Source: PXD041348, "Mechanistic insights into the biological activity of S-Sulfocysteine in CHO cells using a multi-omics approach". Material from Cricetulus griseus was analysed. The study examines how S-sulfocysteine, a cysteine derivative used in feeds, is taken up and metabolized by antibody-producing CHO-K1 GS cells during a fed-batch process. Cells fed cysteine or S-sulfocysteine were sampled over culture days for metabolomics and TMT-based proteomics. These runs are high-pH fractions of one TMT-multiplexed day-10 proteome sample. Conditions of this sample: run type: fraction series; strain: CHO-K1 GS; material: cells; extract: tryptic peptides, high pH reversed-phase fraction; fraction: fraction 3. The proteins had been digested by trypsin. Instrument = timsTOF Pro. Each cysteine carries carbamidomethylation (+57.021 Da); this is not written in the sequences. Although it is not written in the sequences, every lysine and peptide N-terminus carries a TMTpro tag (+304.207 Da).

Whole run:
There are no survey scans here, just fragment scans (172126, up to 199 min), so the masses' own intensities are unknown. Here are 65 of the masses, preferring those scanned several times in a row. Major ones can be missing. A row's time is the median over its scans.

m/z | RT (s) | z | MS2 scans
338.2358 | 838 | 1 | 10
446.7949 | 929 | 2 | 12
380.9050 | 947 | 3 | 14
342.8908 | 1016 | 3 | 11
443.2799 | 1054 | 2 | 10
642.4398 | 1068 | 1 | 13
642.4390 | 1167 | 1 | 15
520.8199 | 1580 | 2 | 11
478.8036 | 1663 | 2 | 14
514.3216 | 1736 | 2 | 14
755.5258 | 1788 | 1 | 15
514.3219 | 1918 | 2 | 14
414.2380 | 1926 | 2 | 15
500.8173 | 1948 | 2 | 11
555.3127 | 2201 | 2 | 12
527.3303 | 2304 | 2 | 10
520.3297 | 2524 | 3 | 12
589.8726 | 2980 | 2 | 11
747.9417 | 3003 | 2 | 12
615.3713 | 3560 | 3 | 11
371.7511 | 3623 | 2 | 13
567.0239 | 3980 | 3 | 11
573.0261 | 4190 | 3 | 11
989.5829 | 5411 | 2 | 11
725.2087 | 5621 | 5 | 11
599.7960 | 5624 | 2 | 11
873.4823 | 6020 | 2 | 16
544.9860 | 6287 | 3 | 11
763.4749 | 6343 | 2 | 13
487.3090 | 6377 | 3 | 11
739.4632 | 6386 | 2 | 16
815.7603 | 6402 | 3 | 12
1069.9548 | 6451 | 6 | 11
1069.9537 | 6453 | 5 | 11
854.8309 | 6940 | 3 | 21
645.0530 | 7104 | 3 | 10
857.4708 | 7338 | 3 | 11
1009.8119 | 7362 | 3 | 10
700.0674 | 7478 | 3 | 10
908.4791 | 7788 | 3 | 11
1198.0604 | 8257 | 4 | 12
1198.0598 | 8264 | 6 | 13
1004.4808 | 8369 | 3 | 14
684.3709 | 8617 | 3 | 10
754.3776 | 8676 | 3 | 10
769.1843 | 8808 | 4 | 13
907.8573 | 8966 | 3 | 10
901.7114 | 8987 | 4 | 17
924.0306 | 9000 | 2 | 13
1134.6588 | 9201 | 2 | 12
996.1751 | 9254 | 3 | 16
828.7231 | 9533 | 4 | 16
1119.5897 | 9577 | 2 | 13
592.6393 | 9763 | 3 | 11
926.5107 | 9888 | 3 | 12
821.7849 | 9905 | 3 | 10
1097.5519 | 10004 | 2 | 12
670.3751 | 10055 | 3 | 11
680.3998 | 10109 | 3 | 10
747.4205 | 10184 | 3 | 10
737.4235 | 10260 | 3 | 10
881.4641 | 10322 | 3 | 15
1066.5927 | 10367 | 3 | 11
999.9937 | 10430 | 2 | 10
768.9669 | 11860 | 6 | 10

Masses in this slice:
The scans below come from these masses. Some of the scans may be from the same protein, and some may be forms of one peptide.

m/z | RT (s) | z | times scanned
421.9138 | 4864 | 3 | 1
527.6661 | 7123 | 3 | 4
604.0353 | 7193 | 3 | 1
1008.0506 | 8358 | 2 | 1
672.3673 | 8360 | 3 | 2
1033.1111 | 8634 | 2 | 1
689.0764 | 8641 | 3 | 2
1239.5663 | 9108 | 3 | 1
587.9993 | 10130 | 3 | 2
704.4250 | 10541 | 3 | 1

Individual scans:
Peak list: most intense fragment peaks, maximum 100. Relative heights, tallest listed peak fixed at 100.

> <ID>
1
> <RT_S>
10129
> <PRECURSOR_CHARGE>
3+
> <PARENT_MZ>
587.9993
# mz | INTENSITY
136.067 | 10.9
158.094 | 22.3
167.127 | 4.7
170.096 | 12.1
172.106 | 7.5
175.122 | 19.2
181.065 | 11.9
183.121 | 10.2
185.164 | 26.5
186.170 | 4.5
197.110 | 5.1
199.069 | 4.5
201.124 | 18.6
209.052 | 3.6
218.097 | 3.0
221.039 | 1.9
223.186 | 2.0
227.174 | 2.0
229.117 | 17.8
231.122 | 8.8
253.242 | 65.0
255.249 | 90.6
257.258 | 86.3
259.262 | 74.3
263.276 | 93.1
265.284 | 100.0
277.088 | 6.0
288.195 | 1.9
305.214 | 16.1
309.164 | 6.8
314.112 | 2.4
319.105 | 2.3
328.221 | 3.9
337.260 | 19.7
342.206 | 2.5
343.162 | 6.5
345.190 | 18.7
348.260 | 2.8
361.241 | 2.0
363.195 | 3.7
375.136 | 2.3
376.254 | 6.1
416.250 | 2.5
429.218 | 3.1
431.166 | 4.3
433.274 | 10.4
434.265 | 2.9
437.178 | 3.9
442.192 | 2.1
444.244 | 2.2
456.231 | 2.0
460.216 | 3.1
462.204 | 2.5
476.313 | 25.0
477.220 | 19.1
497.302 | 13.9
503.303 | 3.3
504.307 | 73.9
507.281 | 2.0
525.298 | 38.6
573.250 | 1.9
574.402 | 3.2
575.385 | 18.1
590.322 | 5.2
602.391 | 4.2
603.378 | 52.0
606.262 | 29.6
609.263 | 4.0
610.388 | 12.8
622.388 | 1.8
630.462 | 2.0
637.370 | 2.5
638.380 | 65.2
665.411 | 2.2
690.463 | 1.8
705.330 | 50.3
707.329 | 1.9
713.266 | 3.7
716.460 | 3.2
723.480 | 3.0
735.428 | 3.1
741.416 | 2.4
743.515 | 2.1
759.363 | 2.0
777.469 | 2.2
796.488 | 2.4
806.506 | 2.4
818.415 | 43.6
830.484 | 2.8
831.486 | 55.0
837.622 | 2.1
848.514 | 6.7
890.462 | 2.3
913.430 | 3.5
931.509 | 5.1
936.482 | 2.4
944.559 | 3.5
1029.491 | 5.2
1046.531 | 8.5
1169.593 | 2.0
Proposed peptide: AGAVLDILVENMGR (confidence 99%)
Peak identities: 504.307 [b3+], 831.486 [b6+], 603.378 [b4+], 705.330 [y6+], 818.415 [y7+], 606.262 [y5+], 476.313 [a3+], 158.094 [y1-NH3+], 175.122 [y1+], 477.220 [y4+], 575.385 [a4+], 305.214 [intact tag], 433.274 [b2+], 1046.531 [y9+], 343.162 [internal-VEN], 376.254 [b1+], 1029.491 [y9-NH3+], 931.509 [y8+], 944.559 [b7+], 716.460 [b5+], 348.260 [a1+]

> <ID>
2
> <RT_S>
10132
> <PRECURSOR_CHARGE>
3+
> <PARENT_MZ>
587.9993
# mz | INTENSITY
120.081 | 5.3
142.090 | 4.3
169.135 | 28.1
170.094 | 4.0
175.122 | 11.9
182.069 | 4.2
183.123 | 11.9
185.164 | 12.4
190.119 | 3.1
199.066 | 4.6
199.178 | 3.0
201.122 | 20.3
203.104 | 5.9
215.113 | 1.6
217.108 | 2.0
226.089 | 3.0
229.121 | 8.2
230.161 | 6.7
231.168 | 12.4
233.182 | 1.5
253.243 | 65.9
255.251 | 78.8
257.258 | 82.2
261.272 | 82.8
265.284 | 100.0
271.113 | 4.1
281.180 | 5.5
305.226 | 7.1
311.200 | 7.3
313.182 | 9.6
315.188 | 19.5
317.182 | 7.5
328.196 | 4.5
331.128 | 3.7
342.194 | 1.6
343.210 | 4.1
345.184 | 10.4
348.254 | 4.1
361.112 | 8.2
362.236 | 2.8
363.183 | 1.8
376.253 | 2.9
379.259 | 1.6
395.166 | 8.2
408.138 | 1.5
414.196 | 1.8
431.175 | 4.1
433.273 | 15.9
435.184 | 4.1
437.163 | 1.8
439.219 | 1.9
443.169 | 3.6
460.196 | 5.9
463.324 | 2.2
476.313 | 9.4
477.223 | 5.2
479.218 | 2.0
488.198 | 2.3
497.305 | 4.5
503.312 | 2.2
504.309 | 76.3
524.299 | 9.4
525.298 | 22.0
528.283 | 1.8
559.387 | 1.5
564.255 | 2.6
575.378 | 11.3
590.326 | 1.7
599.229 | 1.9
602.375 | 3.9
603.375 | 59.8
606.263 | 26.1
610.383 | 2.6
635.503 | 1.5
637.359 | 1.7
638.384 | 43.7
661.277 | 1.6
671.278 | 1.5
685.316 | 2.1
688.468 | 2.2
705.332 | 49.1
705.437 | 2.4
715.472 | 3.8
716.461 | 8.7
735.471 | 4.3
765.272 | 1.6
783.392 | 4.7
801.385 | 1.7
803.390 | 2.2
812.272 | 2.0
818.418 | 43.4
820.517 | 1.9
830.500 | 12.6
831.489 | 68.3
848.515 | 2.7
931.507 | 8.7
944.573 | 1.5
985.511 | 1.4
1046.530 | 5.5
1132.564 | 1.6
Same precursor as scan 1 and at about the same time. Recurring here: that scan's b7+, y1+, y4+, y5+, y6+, y7+, y8+ and y9+.
Proposed peptide: AGAVLDILVENMGR (confidence 99%)
Peak identities: 504.309 [b3+], 831.489 [b6+], 603.375 [b4+], 705.332 [y6+], 818.418 [y7+], 606.263 [y5+], 433.273 [b2+], 175.122 [y1+], 476.313 [a3+], 931.507 [y8+], 716.461 [b5+], 460.196 [y4-NH3+], 1046.530 [y9+], 477.223 [y4+], 348.254 [a1+], 376.253 [b1+], 688.468 [a5+], 363.183 [y3+], 801.385 [y7-NH3+], 215.113 [y2-NH3+], 944.573 [b7+]

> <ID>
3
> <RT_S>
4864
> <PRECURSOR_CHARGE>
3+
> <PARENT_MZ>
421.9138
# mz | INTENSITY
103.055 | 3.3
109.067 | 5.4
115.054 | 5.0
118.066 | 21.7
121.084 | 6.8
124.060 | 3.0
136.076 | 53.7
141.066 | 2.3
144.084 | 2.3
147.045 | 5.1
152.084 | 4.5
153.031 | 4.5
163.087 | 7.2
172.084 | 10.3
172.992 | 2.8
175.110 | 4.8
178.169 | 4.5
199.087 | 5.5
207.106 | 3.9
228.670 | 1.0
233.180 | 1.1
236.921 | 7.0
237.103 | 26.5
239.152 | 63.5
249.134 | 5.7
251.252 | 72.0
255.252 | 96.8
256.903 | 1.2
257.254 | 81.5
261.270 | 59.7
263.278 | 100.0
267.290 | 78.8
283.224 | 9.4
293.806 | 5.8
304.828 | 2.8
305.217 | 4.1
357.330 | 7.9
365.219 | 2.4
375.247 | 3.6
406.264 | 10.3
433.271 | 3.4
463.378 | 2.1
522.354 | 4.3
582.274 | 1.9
Proposed peptide: no reliable match

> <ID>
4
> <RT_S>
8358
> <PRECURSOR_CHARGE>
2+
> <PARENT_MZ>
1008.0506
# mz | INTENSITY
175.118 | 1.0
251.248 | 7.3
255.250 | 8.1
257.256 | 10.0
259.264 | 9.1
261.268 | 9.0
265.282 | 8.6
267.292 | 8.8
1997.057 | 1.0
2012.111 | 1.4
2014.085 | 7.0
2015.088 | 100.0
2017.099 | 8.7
Proposed peptide: TVAEALDVLCPNGPVR (confidence 60%)
Peak identities: 2015.088 [parent+], 175.118 [y1+]

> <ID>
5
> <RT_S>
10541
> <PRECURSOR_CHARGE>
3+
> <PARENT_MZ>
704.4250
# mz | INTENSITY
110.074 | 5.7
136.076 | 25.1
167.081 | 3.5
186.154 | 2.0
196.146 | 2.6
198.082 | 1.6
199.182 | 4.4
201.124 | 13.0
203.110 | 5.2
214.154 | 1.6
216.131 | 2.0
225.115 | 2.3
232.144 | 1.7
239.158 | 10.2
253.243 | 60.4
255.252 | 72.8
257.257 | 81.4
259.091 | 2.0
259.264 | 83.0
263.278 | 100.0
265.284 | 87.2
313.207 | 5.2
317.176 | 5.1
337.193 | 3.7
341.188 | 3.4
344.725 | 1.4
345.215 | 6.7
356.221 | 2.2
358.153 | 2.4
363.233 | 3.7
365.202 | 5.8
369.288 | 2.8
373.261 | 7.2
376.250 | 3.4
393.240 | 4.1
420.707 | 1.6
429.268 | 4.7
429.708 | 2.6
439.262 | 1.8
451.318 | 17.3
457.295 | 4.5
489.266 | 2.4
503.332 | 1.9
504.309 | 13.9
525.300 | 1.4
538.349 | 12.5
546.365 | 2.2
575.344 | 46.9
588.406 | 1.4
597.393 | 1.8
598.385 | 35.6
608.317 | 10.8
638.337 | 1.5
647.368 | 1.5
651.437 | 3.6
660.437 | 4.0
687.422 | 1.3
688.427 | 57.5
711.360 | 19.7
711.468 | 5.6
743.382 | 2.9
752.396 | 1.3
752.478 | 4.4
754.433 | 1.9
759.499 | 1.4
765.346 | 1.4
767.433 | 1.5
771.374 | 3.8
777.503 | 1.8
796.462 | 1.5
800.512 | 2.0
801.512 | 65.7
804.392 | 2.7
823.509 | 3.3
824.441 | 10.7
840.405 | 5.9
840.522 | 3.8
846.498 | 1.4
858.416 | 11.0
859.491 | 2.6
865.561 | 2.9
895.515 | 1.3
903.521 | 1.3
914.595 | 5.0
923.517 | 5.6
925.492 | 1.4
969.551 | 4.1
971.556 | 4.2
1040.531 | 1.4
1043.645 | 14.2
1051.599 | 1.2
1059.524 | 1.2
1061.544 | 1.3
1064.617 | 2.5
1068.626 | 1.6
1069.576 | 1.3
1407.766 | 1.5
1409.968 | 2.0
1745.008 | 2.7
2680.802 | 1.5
Proposed peptide: AQALLLEVEEIFK (confidence 99%)
Peak identities: 801.512 [b5+], 688.427 [b4+], 575.344 [b3+], 598.385 [y2+], 451.318 [y1+], 1043.645 [b7+], 504.309 [b2+], 711.468 [y3+], 914.595 [b6+], 969.551 [y5+], 660.437 [a4+], 840.522 [y4+], 376.250 [b1+], 1068.626 [y6+], 647.368 [y8-NH3++], 1051.599 [y6-NH3+]

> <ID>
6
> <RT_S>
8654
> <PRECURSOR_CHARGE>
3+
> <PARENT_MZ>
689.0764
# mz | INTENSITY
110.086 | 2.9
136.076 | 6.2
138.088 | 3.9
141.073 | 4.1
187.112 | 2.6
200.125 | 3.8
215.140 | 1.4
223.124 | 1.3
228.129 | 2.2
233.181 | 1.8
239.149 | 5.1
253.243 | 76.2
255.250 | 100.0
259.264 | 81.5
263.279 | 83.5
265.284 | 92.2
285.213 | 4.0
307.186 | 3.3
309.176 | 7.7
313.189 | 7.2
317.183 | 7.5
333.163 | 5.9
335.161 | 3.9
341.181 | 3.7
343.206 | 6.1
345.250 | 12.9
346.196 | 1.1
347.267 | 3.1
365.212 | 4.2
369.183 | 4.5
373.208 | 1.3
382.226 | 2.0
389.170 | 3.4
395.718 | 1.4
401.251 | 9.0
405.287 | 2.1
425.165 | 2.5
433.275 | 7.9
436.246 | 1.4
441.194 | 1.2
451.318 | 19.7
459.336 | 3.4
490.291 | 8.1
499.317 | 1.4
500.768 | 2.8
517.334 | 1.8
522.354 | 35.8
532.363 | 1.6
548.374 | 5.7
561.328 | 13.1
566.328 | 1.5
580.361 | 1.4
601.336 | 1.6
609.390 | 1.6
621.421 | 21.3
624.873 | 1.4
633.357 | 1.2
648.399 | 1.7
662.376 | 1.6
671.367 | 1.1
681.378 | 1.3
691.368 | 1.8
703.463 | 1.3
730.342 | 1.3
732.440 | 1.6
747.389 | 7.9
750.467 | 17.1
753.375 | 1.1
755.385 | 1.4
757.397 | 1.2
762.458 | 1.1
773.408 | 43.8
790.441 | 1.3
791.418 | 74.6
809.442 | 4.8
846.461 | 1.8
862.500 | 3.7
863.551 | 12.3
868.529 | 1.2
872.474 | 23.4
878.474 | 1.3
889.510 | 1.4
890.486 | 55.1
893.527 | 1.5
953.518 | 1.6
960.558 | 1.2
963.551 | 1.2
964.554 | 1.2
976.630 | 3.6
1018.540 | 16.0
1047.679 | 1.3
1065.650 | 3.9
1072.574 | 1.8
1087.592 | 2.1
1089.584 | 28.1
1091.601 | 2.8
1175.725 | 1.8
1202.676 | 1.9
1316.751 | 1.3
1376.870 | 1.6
Proposed peptide: QGAETVQALLEVAK (confidence 99%)
Peak identities: 791.418 [b5+], 890.486 [b6+], 773.408 [b5-H2O+], 522.354 [y2+], 1089.584 [b8+], 872.474 [b6-H2O+], 621.421 [y3+], 451.318 [y1+], 750.467 [y4+], 1018.540 [b7+], 561.328 [b3+], 863.551 [y5+], 490.291 [b2+], 433.275 [b1+], 976.630 [y6+], 1202.676 [b9+], 1175.725 [y8+], 1047.679 [y7+]

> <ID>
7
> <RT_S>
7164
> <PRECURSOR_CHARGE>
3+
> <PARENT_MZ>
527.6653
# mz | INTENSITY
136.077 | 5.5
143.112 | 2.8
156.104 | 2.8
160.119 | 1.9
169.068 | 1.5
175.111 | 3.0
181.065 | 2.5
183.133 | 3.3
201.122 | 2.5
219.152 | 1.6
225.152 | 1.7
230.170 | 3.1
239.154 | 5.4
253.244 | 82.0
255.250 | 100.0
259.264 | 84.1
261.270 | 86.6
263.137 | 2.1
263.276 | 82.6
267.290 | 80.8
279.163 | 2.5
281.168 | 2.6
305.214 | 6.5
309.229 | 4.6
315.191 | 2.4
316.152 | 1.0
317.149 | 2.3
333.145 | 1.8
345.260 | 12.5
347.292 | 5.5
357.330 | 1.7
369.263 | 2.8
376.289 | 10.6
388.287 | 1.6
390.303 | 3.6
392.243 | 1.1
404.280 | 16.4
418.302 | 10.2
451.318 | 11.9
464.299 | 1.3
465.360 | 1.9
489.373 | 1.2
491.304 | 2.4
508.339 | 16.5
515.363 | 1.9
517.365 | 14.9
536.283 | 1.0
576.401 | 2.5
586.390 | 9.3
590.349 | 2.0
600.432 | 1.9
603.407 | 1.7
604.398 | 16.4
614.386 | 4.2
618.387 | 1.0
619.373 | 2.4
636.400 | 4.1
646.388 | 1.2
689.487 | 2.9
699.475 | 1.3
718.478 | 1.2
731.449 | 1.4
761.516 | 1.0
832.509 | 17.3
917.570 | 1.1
Proposed peptide: VISLDIQGK (confidence 99%)
Peak identities: 832.509 [b5+], 508.339 [y2+], 604.398 [b3+], 404.280 [b1+], 517.365 [b2+], 451.318 [y1+], 376.289 [a1+], 586.390 [b3-H2O+], 305.214 [intact tag], 636.400 [y3+], 576.401 [a3+], 619.373 [y3-NH3+], 699.475 [b4-H2O+], 489.373 [a2+], 618.387 [y3-H2O+]

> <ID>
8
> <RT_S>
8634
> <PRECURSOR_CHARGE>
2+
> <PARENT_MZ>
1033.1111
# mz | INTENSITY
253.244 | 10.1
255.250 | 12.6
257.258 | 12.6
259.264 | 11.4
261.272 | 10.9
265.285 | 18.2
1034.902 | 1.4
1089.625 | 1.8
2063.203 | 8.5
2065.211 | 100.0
Proposed peptide: QGAETVQALLEVAK (confidence 60%)
Peak identities: 2065.211 [parent+]

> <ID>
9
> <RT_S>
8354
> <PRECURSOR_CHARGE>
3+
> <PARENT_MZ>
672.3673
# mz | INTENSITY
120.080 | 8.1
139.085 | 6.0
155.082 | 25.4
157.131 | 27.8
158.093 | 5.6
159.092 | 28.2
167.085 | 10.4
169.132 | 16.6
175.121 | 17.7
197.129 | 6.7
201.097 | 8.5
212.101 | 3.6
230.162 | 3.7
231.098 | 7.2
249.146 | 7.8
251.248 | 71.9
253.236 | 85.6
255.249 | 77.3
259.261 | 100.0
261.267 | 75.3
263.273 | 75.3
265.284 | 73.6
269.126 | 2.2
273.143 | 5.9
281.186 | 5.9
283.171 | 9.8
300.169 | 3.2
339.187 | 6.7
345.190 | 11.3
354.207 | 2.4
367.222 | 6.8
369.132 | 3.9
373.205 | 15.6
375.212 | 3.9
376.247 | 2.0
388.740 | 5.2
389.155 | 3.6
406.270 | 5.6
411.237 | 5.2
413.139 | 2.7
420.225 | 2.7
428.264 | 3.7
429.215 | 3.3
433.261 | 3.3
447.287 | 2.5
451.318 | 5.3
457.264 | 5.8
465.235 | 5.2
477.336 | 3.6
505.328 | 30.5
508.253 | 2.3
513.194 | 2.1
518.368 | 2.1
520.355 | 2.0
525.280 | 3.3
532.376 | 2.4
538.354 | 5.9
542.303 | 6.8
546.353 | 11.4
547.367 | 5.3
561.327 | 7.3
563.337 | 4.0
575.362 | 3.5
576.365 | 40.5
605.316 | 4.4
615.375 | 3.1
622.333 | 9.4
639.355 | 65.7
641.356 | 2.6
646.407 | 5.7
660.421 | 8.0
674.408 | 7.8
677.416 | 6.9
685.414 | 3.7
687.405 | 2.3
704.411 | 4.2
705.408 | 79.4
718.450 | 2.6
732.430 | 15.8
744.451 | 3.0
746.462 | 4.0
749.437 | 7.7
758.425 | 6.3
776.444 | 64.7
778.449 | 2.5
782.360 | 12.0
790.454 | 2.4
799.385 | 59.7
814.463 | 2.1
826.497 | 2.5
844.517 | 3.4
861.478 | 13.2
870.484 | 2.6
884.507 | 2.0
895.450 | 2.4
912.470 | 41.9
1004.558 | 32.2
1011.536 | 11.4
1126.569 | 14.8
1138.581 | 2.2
Proposed peptide: TVAEALDVLCPNGPVR (confidence 99%)
Peak identities: 705.408 [b4+], 639.355 [y6+], 776.444 [b5+], 799.385 [y7+], 912.470 [y8+], 576.365 [b3+], 1004.558 [b7+], 505.328 [b2+], 175.121 [y1+], 1126.569 [y10+], 782.360 [y7-NH3+], 1011.536 [y9+], 622.333 [y6-NH3+], 677.416 [a4+], 542.303 [y5+], 158.093 [y1-NH3+], 411.237 [y4-NH3+], 428.264 [y4+], 477.336 [a2+], 525.280 [y5-NH3+], 895.450 [y8-NH3+], 687.405 [b4-H2O+], 269.126 [internal-PNG]

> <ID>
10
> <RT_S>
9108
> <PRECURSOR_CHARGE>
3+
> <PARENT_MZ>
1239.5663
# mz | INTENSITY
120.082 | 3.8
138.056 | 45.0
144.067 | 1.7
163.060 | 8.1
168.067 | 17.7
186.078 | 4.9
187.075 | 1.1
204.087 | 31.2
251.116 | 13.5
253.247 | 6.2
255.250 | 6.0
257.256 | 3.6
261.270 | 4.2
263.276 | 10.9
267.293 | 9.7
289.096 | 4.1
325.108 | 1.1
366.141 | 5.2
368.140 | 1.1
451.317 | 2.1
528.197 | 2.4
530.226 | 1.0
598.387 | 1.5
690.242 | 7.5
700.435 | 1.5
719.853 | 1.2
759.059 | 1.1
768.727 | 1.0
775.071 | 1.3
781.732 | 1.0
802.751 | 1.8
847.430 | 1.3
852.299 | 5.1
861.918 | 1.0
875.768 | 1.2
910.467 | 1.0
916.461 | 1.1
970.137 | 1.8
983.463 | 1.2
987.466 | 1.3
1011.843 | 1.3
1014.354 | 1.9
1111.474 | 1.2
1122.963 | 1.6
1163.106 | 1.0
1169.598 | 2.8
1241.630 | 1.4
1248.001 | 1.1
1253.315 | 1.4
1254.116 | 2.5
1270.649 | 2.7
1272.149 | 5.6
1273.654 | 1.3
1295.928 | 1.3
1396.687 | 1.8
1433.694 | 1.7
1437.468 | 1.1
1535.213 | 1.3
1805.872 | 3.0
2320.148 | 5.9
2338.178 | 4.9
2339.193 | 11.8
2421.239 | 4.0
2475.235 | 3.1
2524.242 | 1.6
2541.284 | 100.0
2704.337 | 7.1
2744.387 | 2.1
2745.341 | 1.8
Proposed peptide: no peptide assigned

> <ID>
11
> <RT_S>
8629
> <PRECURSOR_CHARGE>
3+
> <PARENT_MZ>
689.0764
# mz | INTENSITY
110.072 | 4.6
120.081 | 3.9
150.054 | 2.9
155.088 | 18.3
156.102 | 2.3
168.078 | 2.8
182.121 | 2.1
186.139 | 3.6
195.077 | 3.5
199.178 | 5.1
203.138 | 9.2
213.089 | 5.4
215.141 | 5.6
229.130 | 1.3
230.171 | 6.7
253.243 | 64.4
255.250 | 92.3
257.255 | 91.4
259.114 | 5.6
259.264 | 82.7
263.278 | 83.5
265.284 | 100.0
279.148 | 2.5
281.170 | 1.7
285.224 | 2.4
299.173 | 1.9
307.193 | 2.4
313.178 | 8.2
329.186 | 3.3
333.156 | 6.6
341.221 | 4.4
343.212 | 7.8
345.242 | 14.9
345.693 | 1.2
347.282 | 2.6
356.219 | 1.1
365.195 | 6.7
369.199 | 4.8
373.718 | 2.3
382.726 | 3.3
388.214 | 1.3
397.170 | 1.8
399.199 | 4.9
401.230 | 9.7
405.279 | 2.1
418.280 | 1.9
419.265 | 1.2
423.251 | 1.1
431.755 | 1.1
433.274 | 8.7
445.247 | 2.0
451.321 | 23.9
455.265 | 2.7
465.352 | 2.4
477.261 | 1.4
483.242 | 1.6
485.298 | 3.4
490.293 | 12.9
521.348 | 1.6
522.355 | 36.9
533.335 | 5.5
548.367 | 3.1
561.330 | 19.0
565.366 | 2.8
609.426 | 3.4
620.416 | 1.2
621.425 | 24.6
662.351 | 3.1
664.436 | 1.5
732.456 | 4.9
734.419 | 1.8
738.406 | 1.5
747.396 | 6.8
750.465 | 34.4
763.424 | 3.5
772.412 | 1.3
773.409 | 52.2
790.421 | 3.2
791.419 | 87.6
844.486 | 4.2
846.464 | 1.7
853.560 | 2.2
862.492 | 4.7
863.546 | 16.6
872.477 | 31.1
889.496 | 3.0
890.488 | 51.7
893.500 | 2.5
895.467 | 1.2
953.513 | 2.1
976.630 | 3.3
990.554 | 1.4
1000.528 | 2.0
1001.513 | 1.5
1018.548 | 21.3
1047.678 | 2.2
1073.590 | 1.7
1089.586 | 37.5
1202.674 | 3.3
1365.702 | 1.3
The same precursor as scan 6 and at about the same time. Recurring here: that scan's b9+, y1+, y2+, y3+, y4+, y5+, y6+ and y7+.
Proposed peptide: QGAETVQALLEVAK (confidence 99%)
Peak identities: 791.419 [b5+], 773.409 [b5-H2O+], 890.488 [b6+], 1089.586 [b8+], 522.355 [y2+], 750.465 [y4+], 872.477 [b6-H2O+], 621.425 [y3+], 451.321 [y1+], 1018.548 [b7+], 561.330 [b3+], 863.546 [y5+], 490.293 [b2+], 433.274 [b1+], 533.335 [a3+], 732.456 [y4-H2O+], 862.492 [a6+], 763.424 [a5+], 976.630 [y6+], 1202.674 [b9+], 1047.678 [y7+], 405.279 [a1+], 1000.528 [b7-H2O+], 299.173 [internal-VQA], 1001.513 [b7-NH3+], 990.554 [a7+], 356.219 [internal-LLE]

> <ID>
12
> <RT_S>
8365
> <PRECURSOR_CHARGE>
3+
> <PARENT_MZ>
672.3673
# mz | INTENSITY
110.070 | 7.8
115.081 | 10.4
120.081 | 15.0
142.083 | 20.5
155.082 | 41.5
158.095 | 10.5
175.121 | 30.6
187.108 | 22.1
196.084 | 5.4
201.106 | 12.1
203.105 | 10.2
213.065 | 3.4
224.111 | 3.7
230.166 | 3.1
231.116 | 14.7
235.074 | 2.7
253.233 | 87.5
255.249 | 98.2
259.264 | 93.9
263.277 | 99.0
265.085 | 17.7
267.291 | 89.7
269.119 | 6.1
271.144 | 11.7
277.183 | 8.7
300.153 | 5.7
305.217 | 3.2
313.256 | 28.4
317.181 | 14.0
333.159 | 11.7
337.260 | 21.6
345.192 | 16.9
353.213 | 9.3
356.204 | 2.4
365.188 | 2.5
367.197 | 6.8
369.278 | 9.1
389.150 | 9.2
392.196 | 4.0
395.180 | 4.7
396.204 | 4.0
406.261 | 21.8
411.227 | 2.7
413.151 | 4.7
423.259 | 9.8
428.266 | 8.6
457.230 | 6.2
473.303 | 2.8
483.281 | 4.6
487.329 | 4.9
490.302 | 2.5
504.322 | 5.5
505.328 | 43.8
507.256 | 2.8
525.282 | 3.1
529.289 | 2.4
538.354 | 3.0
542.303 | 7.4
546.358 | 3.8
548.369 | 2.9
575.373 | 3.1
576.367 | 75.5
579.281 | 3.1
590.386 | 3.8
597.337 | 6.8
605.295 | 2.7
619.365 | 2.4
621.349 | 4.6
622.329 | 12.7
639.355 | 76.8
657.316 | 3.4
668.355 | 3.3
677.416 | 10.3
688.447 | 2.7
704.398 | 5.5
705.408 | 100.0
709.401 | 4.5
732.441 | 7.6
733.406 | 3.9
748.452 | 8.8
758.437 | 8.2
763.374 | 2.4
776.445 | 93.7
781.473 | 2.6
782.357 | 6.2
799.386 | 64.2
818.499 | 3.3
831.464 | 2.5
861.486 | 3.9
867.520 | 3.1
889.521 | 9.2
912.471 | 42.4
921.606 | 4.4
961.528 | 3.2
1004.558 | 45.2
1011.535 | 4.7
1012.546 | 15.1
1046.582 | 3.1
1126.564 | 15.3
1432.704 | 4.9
Same precursor as scan 9 and at about the same time. The peaks in common include that scan's y1+, y4+, y5+, y6+, y7+, y8+, y9+ and y10+.
Proposed peptide: TVAEALDVLCPNGPVR (confidence 99%)
Peak identities: 705.408 [b4+], 776.445 [b5+], 639.355 [y6+], 576.367 [b3+], 799.386 [y7+], 1004.558 [b7+], 505.328 [b2+], 912.471 [y8+], 155.082 [internal-GP], 175.121 [y1+], 406.261 [b1+], 1126.564 [y10+], 622.329 [y6-NH3+], 158.095 [y1-NH3+], 677.416 [a4+], 889.521 [b6+], 748.452 [a5+], 428.266 [y4+], 758.437 [b5-H2O+], 542.303 [y5+], 782.357 [y7-NH3+], 300.153 [internal-VAE], 1011.535 [y9+], 525.282 [y5-NH3+], 548.369 [a3+]

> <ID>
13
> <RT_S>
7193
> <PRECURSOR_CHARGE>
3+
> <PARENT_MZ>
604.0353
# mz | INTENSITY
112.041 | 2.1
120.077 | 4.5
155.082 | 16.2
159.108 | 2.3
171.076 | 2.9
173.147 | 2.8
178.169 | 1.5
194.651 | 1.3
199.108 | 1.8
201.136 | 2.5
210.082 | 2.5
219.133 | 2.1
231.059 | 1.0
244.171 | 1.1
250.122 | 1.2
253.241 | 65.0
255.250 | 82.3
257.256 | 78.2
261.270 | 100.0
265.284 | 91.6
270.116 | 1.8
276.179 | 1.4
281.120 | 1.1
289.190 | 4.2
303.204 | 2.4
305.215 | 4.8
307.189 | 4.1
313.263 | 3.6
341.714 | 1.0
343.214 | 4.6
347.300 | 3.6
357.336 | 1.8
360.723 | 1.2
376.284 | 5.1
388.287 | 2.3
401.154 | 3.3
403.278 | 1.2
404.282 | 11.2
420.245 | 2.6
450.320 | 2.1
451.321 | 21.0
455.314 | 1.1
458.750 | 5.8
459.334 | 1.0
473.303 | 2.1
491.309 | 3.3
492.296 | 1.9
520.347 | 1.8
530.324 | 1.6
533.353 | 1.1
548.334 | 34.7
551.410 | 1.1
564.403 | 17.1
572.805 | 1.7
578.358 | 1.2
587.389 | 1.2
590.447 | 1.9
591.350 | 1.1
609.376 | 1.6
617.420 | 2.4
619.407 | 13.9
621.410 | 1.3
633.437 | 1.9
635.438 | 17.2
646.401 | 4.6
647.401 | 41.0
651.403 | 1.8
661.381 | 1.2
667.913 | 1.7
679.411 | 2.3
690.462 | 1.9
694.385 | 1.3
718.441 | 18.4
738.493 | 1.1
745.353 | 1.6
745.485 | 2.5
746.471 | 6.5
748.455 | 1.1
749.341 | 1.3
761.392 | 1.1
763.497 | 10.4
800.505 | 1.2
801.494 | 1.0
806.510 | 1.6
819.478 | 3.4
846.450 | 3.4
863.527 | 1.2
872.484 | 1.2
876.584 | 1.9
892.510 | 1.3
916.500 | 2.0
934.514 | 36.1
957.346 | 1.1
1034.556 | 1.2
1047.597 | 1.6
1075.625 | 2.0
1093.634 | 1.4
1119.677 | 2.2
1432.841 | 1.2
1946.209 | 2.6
Proposed peptide: VSGVATDIQALK (confidence 99%)
Peak identities: 647.401 [b4+], 934.514 [b7+], 548.334 [b3+], 451.321 [y1+], 718.441 [b5+], 635.438 [y3+], 564.403 [y2+], 619.407 [a4+], 404.282 [b1+], 763.497 [y4+], 746.471 [y4-NH3+], 376.284 [a1+], 305.215 [intact tag], 819.478 [b6+], 491.309 [b2+], 745.485 [y4-H2O+], 473.303 [b2-H2O+], 1075.625 [y7-NH3+], 916.500 [b7-H2O+], 876.584 [y5+], 530.324 [b3-H2O+], 1047.597 [b8+]

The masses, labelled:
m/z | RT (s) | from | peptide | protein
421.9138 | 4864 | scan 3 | unknown | -
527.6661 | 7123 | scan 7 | VISLDIQGK | Glb1
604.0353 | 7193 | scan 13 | VSGVATDIQALK | Bcr
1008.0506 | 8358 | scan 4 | TVAEALDVLCPNGPVR (uncertain) | Glb1, if the peptide is right
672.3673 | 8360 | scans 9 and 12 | TVAEALDVLCPNGPVR | Glb1
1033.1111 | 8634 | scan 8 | QGAETVQALLEVAK (uncertain) | Entpd5, if the peptide is right
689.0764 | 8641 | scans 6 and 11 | QGAETVQALLEVAK | Entpd5
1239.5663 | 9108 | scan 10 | unknown | -
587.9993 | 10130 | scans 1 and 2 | AGAVLDILVENMGR | Glb1
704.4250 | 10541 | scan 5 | AQALLLEVEEIFK | Entpd5

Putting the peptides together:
- Scans 1, 2, 7, 9 and 12: 3 peptides of Beta-galactosidase (Glb1, A0A8C2MFC6). These scans cover residues 384-399 and 461-483 of its 668 residues. Scan 4 may belong here too.
- Scans 5, 6 and 11: 2 peptides of nucleoside diphosphate phosphatase (Entpd5, A0A9J7G2G6). These scans cover residues 124-137 and 166-178 of its 500 residues. Scan 8 may belong here too.